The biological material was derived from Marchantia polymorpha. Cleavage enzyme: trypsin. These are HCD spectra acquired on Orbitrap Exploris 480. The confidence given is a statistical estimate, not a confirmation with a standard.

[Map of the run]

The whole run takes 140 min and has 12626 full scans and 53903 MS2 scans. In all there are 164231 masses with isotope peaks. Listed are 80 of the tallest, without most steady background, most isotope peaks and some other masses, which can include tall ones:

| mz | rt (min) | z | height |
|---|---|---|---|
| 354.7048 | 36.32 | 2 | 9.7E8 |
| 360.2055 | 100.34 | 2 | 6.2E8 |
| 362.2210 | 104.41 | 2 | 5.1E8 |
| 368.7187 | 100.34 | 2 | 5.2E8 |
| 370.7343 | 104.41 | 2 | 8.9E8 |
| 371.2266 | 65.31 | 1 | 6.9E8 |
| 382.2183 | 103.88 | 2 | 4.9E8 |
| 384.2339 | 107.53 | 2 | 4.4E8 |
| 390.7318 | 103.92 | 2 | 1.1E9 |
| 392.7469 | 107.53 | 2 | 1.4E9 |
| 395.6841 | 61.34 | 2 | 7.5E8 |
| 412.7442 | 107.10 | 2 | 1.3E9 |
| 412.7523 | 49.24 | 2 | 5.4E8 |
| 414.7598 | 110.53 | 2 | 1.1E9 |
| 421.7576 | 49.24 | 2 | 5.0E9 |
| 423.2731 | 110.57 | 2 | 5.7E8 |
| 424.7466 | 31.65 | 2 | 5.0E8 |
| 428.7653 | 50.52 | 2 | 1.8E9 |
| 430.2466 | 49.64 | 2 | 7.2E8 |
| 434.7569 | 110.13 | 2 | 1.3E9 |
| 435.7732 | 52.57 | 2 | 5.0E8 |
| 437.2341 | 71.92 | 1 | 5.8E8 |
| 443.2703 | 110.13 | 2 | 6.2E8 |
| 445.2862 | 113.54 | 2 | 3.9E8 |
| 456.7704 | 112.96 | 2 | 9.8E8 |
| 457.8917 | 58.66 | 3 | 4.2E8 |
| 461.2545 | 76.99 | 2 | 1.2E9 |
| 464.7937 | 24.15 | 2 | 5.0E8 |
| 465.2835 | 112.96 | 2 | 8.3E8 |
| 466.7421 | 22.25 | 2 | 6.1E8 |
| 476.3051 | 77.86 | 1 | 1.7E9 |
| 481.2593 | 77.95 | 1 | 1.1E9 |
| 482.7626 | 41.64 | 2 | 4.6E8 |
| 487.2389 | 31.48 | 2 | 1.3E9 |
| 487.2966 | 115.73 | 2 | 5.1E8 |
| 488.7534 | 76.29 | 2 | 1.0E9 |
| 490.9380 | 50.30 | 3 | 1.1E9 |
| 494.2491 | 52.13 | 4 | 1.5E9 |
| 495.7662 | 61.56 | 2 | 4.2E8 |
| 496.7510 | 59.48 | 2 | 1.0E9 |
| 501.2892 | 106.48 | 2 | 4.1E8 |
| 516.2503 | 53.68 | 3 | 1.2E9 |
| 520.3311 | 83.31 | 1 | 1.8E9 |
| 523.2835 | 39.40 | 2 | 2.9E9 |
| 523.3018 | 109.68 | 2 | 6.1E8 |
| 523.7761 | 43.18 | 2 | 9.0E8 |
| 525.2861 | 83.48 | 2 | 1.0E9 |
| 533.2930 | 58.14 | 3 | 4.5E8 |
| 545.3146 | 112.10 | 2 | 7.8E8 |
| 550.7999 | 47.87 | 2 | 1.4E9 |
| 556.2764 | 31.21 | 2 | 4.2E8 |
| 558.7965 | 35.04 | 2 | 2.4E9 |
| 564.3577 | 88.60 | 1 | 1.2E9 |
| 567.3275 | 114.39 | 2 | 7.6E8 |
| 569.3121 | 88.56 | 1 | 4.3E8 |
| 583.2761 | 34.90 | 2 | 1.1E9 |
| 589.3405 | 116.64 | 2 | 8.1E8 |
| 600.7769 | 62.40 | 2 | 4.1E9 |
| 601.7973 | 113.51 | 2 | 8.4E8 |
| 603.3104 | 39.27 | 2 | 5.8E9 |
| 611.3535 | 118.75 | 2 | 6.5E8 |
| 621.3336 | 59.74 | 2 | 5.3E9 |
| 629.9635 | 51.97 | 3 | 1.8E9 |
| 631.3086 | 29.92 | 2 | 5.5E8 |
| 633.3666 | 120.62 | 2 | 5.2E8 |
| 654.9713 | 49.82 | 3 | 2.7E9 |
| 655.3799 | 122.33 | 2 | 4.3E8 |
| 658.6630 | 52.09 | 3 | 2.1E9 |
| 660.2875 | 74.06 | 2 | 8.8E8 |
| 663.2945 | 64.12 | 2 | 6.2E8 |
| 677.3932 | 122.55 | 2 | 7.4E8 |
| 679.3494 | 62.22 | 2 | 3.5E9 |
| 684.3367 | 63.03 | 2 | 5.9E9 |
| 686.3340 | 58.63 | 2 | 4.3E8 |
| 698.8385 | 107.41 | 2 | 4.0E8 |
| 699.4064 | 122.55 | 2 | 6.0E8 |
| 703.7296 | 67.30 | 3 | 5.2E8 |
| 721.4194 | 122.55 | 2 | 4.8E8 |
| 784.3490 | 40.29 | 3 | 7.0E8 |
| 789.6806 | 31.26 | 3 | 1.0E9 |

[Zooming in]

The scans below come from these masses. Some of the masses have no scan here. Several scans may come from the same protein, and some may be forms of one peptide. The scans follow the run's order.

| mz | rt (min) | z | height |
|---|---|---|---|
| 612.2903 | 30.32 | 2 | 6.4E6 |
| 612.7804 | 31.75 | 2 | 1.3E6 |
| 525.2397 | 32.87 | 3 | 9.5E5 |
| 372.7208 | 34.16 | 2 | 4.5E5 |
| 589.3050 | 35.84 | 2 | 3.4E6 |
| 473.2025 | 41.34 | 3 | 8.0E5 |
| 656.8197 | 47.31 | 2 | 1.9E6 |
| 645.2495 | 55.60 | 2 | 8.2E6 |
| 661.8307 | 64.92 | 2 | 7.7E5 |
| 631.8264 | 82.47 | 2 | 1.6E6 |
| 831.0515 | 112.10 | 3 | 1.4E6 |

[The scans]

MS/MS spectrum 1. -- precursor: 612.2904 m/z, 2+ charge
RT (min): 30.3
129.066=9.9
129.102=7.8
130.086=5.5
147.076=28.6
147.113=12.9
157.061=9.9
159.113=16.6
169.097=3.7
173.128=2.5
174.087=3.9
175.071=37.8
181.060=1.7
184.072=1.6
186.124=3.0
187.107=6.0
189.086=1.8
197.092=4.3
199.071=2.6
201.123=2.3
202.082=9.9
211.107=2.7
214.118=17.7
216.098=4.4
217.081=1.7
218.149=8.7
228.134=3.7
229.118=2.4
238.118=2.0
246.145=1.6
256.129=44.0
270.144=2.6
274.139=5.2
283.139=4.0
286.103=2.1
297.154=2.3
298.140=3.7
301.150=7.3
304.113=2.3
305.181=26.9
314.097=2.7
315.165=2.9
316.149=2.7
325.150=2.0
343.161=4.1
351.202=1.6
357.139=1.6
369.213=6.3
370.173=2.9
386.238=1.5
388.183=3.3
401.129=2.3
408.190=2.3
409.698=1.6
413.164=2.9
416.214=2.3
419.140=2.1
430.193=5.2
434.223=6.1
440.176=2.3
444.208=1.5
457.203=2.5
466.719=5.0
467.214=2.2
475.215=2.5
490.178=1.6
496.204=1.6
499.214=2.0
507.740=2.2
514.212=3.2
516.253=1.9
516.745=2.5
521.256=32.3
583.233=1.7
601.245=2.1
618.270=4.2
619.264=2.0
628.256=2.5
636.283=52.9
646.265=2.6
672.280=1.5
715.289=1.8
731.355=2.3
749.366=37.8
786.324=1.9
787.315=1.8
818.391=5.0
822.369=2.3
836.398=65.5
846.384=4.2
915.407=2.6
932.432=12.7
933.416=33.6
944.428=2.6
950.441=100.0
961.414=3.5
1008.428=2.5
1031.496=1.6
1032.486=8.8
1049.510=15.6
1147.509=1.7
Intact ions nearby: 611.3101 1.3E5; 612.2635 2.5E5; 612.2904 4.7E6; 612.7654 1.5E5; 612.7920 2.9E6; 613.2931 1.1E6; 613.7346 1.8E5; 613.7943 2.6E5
Interpretation: SSVNSLDSESAK [secure]
Source protein: Kinesin motor domain-containing protein (AXG93_3242s1210, A0A176WHD9)
Labelled peaks: 950.441 = y9; 836.398 = y8; 636.283 = y6; 256.129 = b3-H2O; 175.071 = b2; 749.366 = y7; 933.416 = y9-NH3; 521.256 = y5; 147.076 = a2; 305.181 = y3; 214.118 = internal-VN; 159.113 = internal-SV-CO; 1049.510 = y10; 147.113 = y1; 932.432 = y9-H2O; 157.061 = b2-H2O; 202.082 = internal-NS; 1032.486 = y10-NH3; 218.149 = y2; 129.102 = y1-H2O; 301.150 = internal-SVN; 434.223 = y4; 187.107 = internal-SV; 130.086 = y1-NH3; 274.139 = b3; 430.193 = internal-NSLD; 466.719 = y9-H2O++; 818.391 = y8-H2O; 618.270 = y6-H2O; 283.139 = internal-SVN-H2O; 174.087 = internal-NS-CO; 169.097 = internal-SV-H2O; 298.140 = internal-SLD-H2O; 388.183 = b4; 186.124 = internal-VN-CO; 315.165 = internal-NSL; 370.173 = b4-H2O; 316.149 = internal-SLD; 199.071 = internal-SE-H2O; 457.203 = b5-H2O; 475.215 = b5; 516.745 = y10-NH3++; 229.118 = internal-LD; 416.214 = y4-H2O; 297.154 = internal-NSL-H2O; 304.113 = internal-SES; 731.355 = y7-H2O; 201.123 = y2-NH3; 467.214 = y9-NH3++; 419.140 = internal-DSES; 286.103 = internal-SES-H2O; 516.253 = y10-H2O++; 189.086 = internal-SE-CO; 217.081 = internal-SE; 184.072 = internal-NS-H2O; 1031.496 = y10-H2O; 246.145 = a3; 409.698 = y8-H2O++

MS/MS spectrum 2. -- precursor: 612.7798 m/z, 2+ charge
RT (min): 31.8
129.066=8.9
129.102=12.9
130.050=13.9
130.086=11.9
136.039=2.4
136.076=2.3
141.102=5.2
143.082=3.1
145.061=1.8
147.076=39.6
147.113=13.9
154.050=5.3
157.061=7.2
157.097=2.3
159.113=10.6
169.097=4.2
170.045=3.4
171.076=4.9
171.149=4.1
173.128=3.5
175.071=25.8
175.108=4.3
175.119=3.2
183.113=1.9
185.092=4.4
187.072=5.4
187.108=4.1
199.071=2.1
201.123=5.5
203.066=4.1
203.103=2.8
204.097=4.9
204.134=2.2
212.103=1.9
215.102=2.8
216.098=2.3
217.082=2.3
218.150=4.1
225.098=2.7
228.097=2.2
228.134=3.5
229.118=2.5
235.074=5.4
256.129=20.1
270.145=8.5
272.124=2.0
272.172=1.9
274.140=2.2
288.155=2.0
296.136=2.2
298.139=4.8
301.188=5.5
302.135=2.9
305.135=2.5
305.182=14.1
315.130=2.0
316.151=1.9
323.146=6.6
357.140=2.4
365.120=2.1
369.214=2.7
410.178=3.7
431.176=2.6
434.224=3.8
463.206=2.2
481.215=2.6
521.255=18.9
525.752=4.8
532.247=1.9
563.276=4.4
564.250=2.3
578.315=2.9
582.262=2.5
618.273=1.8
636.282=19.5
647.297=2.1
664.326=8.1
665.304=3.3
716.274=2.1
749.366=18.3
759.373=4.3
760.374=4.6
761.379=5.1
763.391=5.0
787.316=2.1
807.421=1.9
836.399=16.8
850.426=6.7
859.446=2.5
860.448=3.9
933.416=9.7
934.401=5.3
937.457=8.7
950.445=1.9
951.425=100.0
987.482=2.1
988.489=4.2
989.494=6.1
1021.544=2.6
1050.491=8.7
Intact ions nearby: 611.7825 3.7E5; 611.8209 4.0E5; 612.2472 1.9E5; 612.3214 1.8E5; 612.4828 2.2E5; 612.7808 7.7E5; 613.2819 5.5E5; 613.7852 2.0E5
Relative to scan 1, the neutral mass is about 0.98 Da heavier. The peaks in common include scan 1's y1, y2, y3, y4, y5, y6, y7 and y8. Shifted by that mass: scan 1's y9 to 951.425, y10 to 1050.491.
Interpretation: SSVN[Deamidated]SLDSESAK [secure]
Source protein: Kinesin motor domain-containing protein (AXG93_3242s1210, A0A176WHD9)
Labelled peaks: 951.425 = y9; 147.076 = a2; 175.071 = b2; 256.129 = b3-H2O; 636.282 = y6; 521.255 = y5; 749.366 = y7; 836.399 = y8; 305.182 = y3; 147.113 = y1; 129.102 = y1-H2O; 130.086 = y1-NH3; 159.113 = internal-SV-CO; 933.416 = y9-H2O; 1050.491 = y10; 157.061 = b2-H2O; 201.123 = y2-NH3; 934.401 = y9-NH3; 525.752 = y10++; 298.139 = internal-N[Deamidated]SL-H2O; 169.097 = internal-SV-H2O; 187.108 = internal-SV; 218.150 = y2; 203.066 = internal-N[Deamidated]S; 434.224 = y4; 302.135 = internal-SVN[Deamidated]; 215.102 = internal-VN[Deamidated]; 431.176 = internal-N[Deamidated]SLD; 229.118 = internal-LD; 217.082 = internal-SE; 274.140 = b3; 199.071 = internal-SE-H2O; 288.155 = y3-NH3; 316.151 = internal-N[Deamidated]SL; 618.273 = y6-H2O

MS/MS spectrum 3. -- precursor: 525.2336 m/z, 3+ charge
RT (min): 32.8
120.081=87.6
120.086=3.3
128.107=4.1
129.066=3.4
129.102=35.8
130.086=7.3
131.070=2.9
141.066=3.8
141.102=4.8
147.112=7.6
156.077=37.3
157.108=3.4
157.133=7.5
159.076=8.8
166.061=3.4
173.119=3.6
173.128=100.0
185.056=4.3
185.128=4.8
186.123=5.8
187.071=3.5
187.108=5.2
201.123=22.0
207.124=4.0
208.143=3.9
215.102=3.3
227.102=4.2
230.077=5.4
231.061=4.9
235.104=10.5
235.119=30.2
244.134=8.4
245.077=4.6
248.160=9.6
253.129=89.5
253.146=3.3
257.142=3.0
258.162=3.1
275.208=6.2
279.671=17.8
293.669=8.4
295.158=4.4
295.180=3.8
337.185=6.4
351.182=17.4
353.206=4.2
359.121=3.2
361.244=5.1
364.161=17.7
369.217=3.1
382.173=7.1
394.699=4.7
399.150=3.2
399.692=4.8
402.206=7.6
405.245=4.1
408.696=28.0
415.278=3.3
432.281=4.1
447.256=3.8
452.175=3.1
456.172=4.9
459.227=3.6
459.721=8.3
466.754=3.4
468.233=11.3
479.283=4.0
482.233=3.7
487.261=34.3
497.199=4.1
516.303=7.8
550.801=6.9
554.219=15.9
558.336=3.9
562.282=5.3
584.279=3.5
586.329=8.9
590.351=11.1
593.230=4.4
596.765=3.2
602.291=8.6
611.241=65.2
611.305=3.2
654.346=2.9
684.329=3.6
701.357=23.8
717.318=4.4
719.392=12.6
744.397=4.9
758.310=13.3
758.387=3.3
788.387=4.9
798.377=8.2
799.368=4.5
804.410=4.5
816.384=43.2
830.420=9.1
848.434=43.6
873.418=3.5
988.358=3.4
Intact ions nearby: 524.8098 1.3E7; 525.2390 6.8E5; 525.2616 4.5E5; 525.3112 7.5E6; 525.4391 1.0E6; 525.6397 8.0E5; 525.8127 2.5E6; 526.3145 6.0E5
Interpretation: RKSDVDDFGGDEPH [secure]
Source protein: Kinesin motor domain-containing protein (AXG93_3242s1210, A0A176WHD9)
Labelled peaks: 253.129 = y2; 120.081 = immonium F; 611.241 = y6; 816.384 = b7; 156.077 = y1; 487.261 = b4; 235.119 = y2-H2O; 408.696 = b7++; 701.357 = b6; 364.161 = y3-H2O; 351.182 = b6++; 554.219 = y5; 758.310 = y7; 586.329 = b5; 293.669 = b5++; 244.134 = b4++; 798.377 = b7-H2O; 382.173 = y3; 230.077 = internal-GGD; 187.108 = internal-DV-CO; 231.061 = internal-DD; 788.387 = a7; 399.692 = b7-H2O++; 245.077 = internal-DE; 593.230 = y6-H2O; 227.102 = internal-EP; 497.199 = y4; 558.336 = a5; 482.233 = b8++; 684.329 = b6-NH3; 988.358 = y9; 215.102 = internal-DV; 359.121 = internal-GGDE; 399.150 = internal-GDEP; 596.765 = b11++

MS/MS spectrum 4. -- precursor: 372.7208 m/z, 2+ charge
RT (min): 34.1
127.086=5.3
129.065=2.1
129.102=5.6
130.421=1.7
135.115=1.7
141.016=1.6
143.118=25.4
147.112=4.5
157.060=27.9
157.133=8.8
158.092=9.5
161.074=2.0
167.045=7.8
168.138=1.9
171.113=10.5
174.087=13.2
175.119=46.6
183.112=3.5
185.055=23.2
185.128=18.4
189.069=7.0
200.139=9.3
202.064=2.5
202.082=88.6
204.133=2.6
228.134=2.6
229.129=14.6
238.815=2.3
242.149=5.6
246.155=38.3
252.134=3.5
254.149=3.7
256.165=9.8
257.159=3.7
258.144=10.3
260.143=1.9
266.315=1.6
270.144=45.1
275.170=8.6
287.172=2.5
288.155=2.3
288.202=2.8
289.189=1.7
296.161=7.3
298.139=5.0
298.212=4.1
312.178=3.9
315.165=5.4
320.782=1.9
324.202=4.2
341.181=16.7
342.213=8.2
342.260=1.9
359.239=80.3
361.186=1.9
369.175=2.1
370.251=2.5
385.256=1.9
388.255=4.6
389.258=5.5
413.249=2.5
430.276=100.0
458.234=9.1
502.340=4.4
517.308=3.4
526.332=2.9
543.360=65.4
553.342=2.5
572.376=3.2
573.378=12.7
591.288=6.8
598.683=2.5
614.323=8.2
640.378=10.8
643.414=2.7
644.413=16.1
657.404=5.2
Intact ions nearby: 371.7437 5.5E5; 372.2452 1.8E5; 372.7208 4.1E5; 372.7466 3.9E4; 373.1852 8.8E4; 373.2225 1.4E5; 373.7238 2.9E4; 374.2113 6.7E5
Interpretation: SNLALAR [secure]
Source protein: Kinesin motor domain-containing protein (AXG93_3242s1210, A0A176WHD9)
Labelled peaks: 430.276 = y4; 202.082 = b2; 359.239 = y3; 543.360 = y5; 175.119 = y1; 246.155 = y2; 185.055 = b2-NH3; 185.128 = internal-LA; 229.129 = y2-NH3; 174.087 = a2; 640.378 = y6-NH3; 256.165 = internal-ALA; 158.092 = y1-NH3; 200.139 = internal-NL-CO; 157.133 = internal-LA-CO; 342.213 = y3-NH3; 315.165 = b3; 657.404 = y6; 298.139 = b3-NH3; 298.212 = internal-LAL; 526.332 = y5-NH3; 228.134 = internal-NL; 287.172 = a3; 413.249 = y4-NH3; 369.175 = b4-NH3

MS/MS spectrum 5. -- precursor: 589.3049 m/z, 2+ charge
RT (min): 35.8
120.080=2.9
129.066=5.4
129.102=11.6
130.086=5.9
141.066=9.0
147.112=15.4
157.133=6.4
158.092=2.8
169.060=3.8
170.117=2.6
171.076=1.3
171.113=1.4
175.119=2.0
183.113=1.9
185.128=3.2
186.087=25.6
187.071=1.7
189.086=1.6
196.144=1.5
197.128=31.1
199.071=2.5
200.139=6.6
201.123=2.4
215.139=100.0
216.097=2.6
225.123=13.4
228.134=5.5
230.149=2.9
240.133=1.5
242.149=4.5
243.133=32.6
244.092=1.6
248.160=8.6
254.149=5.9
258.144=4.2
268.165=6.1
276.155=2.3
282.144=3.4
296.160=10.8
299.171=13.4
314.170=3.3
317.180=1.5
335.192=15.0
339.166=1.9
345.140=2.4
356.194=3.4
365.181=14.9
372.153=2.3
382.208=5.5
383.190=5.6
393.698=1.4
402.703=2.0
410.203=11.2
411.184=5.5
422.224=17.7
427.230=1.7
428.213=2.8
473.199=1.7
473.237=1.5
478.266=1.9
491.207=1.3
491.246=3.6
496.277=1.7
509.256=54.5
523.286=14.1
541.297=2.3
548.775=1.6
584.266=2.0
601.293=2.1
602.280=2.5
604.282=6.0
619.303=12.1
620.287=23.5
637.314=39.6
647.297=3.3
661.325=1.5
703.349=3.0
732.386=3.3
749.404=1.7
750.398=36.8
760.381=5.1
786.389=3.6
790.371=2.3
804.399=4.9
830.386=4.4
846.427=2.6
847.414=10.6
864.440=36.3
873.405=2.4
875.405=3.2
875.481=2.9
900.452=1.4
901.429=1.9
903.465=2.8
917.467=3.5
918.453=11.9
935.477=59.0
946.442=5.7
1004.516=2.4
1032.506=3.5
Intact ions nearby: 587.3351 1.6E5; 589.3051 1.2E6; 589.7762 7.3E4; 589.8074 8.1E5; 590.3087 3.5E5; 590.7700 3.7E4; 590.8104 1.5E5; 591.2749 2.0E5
Interpretation: ELANLQSSSTK [secure]
Source protein: Kinesin motor domain-containing protein (AXG93_3242s1210, A0A176WHD9)
Labelled peaks: 215.139 = a2; 935.477 = y9; 509.256 = y5; 637.314 = y6; 750.398 = y7; 864.440 = y8; 243.133 = b2; 186.087 = internal-AN; 620.287 = y6-NH3; 422.224 = y4; 147.112 = y1; 335.192 = y3; 523.286 = b5-H2O; 299.171 = internal-LAN; 225.123 = b2-H2O; 619.303 = y6-H2O; 918.453 = y9-NH3; 129.102 = y1-H2O; 410.203 = b4-H2O; 296.160 = b3-H2O; 847.414 = y8-NH3; 248.160 = y2; 200.139 = internal-NL-CO; 157.133 = internal-LA-CO; 130.086 = y1-NH3; 411.184 = b4-NH3; 228.134 = internal-NL; 242.149 = internal-LQ; 491.246 = y5-H2O; 917.467 = y9-H2O; 356.194 = internal-NLQ; 314.170 = b3; 732.386 = y7-H2O; 185.128 = internal-LA; 230.149 = y2-H2O; 428.213 = b4; 158.092 = internal-AN-CO; 216.097 = internal-QS; 846.427 = y8-H2O; 541.297 = b5; 427.230 = internal-ANLQ; 189.086 = internal-ST; 317.180 = y3-H2O; 171.076 = internal-ST-H2O

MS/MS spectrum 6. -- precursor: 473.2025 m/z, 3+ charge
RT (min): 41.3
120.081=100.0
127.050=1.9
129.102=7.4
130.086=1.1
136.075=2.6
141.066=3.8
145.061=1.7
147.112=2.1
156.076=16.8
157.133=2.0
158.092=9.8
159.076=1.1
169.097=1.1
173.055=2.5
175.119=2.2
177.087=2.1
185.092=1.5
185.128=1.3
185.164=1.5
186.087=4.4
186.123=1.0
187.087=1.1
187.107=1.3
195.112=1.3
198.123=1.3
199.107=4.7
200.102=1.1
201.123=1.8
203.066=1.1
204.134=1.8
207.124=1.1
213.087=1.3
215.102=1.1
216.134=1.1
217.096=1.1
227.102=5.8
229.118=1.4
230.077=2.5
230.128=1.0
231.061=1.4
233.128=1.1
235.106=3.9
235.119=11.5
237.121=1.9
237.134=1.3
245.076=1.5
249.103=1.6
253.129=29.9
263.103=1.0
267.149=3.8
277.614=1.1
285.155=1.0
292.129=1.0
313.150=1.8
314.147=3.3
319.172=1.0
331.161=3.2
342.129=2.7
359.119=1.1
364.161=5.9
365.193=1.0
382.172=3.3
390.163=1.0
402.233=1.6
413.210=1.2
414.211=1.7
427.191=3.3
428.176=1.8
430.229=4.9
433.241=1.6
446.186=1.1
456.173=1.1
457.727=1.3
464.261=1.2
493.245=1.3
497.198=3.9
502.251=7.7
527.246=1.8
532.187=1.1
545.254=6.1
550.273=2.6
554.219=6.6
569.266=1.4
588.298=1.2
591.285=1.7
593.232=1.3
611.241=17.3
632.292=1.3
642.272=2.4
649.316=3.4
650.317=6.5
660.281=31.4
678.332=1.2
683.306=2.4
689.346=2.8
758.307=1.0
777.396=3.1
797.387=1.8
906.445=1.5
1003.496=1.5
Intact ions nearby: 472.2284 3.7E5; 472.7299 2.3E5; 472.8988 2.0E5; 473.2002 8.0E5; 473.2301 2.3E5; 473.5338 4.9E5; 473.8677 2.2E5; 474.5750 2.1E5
Compared with scan 3, the neutral mass is about 156.09 Da lighter. The peaks in common include scan 3's y1, y2, y3, y4, y5, y6 and y7. Moved by the same mass: that scan's b4 to 331.161 (b3 here), b5 to 430.229 (b4 here), b6 to 545.254 (b5 here), b7 to 660.281 (b6 here).
Interpretation: KSDVDDFGGDEPH [probable]
Source protein: Kinesin motor domain-containing protein (AXG93_3242s1210, A0A176WHD9)
Labelled peaks: 120.081 = immonium F; 660.281 = b6; 253.129 = y2; 611.241 = y6; 156.076 = y1; 235.119 = y2-H2O; 554.219 = y5; 545.254 = b5; 364.161 = y3-H2O; 227.102 = internal-EP; 430.229 = b4; 199.107 = b2-NH3; 235.106 = internal-DF-CO; 497.198 = y4; 382.172 = y3; 331.161 = b3; 342.129 = internal-DEP; 173.055 = internal-GD; 230.077 = internal-GGD; 642.272 = b6-H2O; 313.150 = b3-H2O; 527.246 = b5-H2O; 145.061 = internal-GD-CO; 402.233 = a4; 249.103 = y4++; 245.076 = internal-DE; 231.061 = internal-DD; 198.123 = b2-H2O; 593.232 = y6-H2O; 187.107 = internal-DV-CO; 359.119 = internal-GGDE; 203.066 = internal-SD; 215.102 = internal-DV; 216.134 = b2; 277.614 = y5++; 758.307 = y7; 263.103 = internal-DF

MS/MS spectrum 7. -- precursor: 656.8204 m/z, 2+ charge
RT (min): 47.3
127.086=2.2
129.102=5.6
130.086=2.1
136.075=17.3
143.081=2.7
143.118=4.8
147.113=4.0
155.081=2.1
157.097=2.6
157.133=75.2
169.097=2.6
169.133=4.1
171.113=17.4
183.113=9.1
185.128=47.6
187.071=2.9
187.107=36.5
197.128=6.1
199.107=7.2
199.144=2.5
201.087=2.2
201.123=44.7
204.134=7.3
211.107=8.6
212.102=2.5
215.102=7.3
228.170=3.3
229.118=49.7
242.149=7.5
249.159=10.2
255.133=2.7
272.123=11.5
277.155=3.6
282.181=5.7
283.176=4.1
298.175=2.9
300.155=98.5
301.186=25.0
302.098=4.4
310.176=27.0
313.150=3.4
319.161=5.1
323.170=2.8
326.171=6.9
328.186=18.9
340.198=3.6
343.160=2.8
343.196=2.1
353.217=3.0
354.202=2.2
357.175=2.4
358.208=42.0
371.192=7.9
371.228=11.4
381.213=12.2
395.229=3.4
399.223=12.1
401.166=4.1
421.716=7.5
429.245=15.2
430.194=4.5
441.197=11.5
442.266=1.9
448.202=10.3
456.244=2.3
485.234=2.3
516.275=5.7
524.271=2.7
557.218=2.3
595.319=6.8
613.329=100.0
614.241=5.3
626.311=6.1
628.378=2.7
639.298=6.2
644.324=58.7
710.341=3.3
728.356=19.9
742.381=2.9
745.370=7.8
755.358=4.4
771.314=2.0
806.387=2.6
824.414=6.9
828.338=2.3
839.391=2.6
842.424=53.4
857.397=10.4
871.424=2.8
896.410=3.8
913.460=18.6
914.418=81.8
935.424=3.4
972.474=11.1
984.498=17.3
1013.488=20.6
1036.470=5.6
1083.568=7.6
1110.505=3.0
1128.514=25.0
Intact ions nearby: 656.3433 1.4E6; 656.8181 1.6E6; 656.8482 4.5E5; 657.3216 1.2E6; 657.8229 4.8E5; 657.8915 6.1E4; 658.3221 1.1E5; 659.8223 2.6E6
Interpretation: ALDVGEDPSAGPGK [secure]
Source protein: Uncharacterized protein (AXG93_3084s1050, A0A176VMB7)
Labelled peaks: 613.329 = y7; 300.155 = b3; 914.418 = y10; 157.133 = a2; 229.118 = internal-LD; 185.128 = b2; 201.123 = internal-LD-CO; 358.208 = y4; 187.107 = y2-NH3; 1128.514 = y12; 301.186 = y3; 1013.488 = y11; 728.356 = y8; 328.186 = internal-LDV; 429.245 = y5; 381.213 = b4-H2O; 399.223 = b4; 272.123 = internal-DVG; 371.228 = a4; 857.397 = y9; 215.102 = internal-DV; 204.134 = y2; 595.319 = y7-H2O; 516.275 = y6; 129.102 = y1-H2O; 302.098 = internal-GED; 401.166 = internal-DVGE; 283.176 = y3-H2O; 147.113 = y1; 896.410 = y10-H2O; 340.198 = y4-H2O; 313.150 = internal-PSAG; 710.341 = y8-H2O; 1110.505 = y12-H2O; 187.071 = internal-GE; 157.097 = internal-VG; 839.391 = y9-H2O; 212.102 = internal-GPG; 456.244 = b5; 127.086 = internal-GP-CO; 130.086 = y1-NH3; 155.081 = internal-GP

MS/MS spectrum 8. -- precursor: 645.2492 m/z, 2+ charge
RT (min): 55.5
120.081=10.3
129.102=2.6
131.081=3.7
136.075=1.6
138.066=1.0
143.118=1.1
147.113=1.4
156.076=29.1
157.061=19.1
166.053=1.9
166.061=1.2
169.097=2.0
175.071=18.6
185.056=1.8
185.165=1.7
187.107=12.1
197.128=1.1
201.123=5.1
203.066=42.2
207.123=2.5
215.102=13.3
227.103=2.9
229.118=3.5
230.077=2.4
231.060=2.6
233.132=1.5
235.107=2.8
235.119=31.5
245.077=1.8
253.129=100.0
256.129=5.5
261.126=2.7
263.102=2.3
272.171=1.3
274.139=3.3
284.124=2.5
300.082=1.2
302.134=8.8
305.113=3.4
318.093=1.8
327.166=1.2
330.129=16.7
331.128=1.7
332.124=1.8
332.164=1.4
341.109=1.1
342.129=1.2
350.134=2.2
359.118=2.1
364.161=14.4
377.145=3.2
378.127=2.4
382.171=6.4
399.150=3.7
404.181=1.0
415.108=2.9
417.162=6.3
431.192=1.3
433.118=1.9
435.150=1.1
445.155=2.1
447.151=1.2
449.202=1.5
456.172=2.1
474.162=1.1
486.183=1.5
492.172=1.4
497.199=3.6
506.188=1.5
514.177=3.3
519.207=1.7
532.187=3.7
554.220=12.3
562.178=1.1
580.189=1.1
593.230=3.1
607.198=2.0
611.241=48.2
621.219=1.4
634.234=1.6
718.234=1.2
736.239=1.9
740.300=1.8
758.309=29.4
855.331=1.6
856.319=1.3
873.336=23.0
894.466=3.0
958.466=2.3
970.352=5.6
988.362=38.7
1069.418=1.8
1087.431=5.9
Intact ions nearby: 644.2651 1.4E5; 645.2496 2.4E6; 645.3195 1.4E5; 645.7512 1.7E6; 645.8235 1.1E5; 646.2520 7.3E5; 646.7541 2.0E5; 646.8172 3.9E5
Relative to scan 6, this peptide measures about 128.10 Da lighter. Shared peaks include scan 6's y1, y2, y3, y4, y5, y6 and y7. Moved by the same mass: that scan's b3 to 203.066 (b2 here), b4 to 302.134 (b3 here), b5 to 417.162 (b4 here), b6 to 532.187 (b5 here).
Interpretation: SDVDDFGGDEPH [secure]
Source protein: Kinesin motor domain-containing protein (AXG93_3242s1210, A0A176WHD9)
Labelled peaks: 253.129 = y2; 611.241 = y6; 203.066 = b2; 988.362 = y9; 235.119 = y2-H2O; 758.309 = y7; 156.076 = y1; 873.336 = y8; 175.071 = a2; 330.129 = internal-DVD; 364.161 = y3-H2O; 215.102 = internal-DV; 554.220 = y5; 187.107 = internal-DV-CO; 120.081 = immonium F; 302.134 = b3; 382.171 = y3; 417.162 = b4; 1087.431 = y10; 970.352 = y9-H2O; 399.150 = b4-H2O; 532.187 = b5; 497.199 = y4; 514.177 = b5-H2O; 274.139 = a3; 377.145 = internal-DFGG; 593.230 = y6-H2O; 227.103 = internal-EP; 235.107 = internal-DF-CO; 231.060 = internal-DD; 284.124 = b3-H2O; 378.127 = internal-DDF; 230.077 = internal-GGD; 263.102 = internal-DF; 445.155 = internal-DVDD; 359.118 = internal-GGDE; 185.056 = b2-H2O; 245.077 = internal-DE; 740.300 = y7-H2O; 1069.418 = y10-H2O; 855.331 = y8-H2O; 342.129 = internal-DEP; 435.150 = internal-DDFG; 138.066 = y1-H2O

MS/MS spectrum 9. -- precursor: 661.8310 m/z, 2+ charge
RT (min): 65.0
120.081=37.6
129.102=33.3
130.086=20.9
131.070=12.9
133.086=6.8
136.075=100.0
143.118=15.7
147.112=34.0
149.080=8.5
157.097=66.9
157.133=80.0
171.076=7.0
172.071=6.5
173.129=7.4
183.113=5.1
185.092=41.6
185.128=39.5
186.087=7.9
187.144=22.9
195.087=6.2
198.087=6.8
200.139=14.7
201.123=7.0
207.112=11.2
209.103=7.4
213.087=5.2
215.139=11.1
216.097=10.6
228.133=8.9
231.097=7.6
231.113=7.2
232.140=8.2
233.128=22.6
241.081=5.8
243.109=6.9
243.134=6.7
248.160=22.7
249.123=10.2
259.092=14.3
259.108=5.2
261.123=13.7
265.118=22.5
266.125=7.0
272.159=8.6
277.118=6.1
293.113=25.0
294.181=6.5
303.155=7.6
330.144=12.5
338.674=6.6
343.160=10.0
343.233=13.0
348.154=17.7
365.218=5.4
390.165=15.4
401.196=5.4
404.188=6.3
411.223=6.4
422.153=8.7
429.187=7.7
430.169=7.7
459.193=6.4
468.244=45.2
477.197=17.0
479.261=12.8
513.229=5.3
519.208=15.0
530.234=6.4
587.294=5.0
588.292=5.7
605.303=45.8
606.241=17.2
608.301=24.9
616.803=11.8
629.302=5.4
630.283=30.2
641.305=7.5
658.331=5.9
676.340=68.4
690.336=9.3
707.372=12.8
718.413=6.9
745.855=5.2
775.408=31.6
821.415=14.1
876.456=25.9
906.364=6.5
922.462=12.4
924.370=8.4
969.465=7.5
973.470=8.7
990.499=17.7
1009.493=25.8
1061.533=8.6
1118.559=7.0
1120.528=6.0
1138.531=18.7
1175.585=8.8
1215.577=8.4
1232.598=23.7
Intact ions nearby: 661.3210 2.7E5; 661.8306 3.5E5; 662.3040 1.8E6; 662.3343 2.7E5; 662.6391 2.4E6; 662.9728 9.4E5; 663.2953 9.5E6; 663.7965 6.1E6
Interpretation: ALESTNVENAFK [secure]
Source protein: Uncharacterized protein (AXG93_3084s1050, A0A176VMB7)
Labelled peaks: 157.133 = a2; 185.128 = b2; 120.081 = immonium F; 147.112 = y1; 129.102 = y1-H2O; 1009.493 = y9; 608.301 = y5; 130.086 = y1-NH3; 1138.531 = y10; 821.415 = y7; 479.261 = y4; 707.372 = y6; 922.462 = y8; 343.160 = internal-NVE; 294.181 = y2; 1120.528 = y10-H2O; 365.218 = y3

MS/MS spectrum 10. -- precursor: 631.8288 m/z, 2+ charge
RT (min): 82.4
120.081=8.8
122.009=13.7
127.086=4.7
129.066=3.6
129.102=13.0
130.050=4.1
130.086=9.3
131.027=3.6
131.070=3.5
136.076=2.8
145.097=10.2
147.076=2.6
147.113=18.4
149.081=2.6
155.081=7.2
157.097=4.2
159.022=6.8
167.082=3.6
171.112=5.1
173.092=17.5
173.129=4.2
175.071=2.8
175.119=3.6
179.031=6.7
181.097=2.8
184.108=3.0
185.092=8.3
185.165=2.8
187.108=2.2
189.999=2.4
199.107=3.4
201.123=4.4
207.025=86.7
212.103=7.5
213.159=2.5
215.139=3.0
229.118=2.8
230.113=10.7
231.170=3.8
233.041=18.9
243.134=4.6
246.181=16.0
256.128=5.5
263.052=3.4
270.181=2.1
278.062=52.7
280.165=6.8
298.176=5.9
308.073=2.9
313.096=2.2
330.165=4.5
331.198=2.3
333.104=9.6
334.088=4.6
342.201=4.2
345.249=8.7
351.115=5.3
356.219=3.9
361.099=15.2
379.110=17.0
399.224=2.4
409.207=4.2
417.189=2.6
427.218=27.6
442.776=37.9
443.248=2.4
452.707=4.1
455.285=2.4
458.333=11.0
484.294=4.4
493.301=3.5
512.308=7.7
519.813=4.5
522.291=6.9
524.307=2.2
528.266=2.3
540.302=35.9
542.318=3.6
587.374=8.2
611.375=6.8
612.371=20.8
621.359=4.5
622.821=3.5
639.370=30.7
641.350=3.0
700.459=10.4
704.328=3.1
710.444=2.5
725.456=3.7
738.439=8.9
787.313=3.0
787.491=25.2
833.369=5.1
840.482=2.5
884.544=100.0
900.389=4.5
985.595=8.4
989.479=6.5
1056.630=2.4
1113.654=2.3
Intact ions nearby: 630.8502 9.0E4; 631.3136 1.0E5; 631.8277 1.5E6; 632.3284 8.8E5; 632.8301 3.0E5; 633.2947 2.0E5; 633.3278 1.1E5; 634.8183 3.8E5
Interpretation: C[Methylthio]GATPSLELVVK [secure]
Source protein: Kinesin motor domain-containing protein (AXG93_3242s1210, A0A176WHD9)
Labelled peaks: 884.544 = y8; 207.025 = b2; 278.062 = b3; 442.776 = y8++; 540.302 = internal-PSLEL; 639.370 = internal-PSLELV; 427.218 = internal-PSLE; 787.491 = y7; 147.113 = y1; 173.092 = internal-AT; 379.110 = b4; 246.181 = y2; 361.099 = b4-H2O; 122.009 = a1; 129.102 = y1-H2O; 458.333 = y4; 230.113 = internal-GAT; 700.459 = y6; 145.097 = internal-AT-CO; 130.086 = y1-NH3; 345.249 = y3; 985.595 = y9; 185.092 = internal-PS; 587.374 = y5; 212.103 = internal-GAT-H2O; 155.081 = internal-AT-H2O; 280.165 = internal-PSL-H2O; 179.031 = a2; 298.176 = internal-PSL; 351.115 = a4; 171.112 = internal-TP-CO; 243.134 = internal-LE; 900.389 = b9-H2O; 330.165 = internal-SLE; 519.813 = y10-H2O++; 201.123 = internal-SL; 484.294 = y9-H2O++; 342.201 = internal-ELV; 157.097 = internal-PS-CO; 173.129 = internal-SL-CO; 356.219 = internal-LEL; 129.066 = internal-GA; 167.082 = internal-PS-H2O; 493.301 = y9++; 622.821 = precursor-H2O++; 199.107 = internal-TP; 215.139 = internal-LE-CO; 787.313 = b8-H2O; 181.097 = internal-TP-H2O; 185.165 = internal-LV-CO; 213.159 = internal-LV; 443.248 = internal-SLEL; 455.285 = internal-LELV; 1056.630 = y10; 399.224 = internal-TPSL; 1113.654 = y11

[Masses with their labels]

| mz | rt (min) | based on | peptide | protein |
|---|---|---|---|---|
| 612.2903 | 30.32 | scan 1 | SSVNSLDSESAK | Kinesin motor domain-containing protein (A0A176WHD9) |
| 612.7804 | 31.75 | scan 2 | SSVN[Deamidated]SLDSESAK | Kinesin motor domain-containing protein (A0A176WHD9) |
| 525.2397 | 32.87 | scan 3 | RKSDVDDFGGDEPH | Kinesin motor domain-containing protein (A0A176WHD9) |
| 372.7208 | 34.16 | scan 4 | SNLALAR | Kinesin motor domain-containing protein (A0A176WHD9) |
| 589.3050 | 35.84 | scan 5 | ELANLQSSSTK | Kinesin motor domain-containing protein (A0A176WHD9) |
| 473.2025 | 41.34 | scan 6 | KSDVDDFGGDEPH | Kinesin motor domain-containing protein (A0A176WHD9) |
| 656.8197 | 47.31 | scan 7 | ALDVGEDPSAGPGK | Uncharacterized protein (A0A176VMB7) |
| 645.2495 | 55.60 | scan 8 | SDVDDFGGDEPH | Kinesin motor domain-containing protein (A0A176WHD9) |
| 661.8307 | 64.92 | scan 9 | ALESTNVENAFK | Uncharacterized protein (A0A176VMB7) |
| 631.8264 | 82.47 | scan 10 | C[Methylthio]GATPSLELVVK | Kinesin motor domain-containing protein (A0A176WHD9) |
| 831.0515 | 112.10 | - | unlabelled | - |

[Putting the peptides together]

- Scans 1, 2, 3, 4, 5, 6, 8 and 10: 7 peptides of Kinesin motor domain-containing protein (AXG93_3242s1210, A0A176WHD9). These scans cover residues 1142-1153, 1196-1202, 1227-1249 and 1258-1271 of its 1271 residues.
- Scans 7 and 9: 2 peptides of Uncharacterized protein (AXG93_3084s1050, A0A176VMB7). These scans cover residues 184-195 and 209-222 of its 245 residues.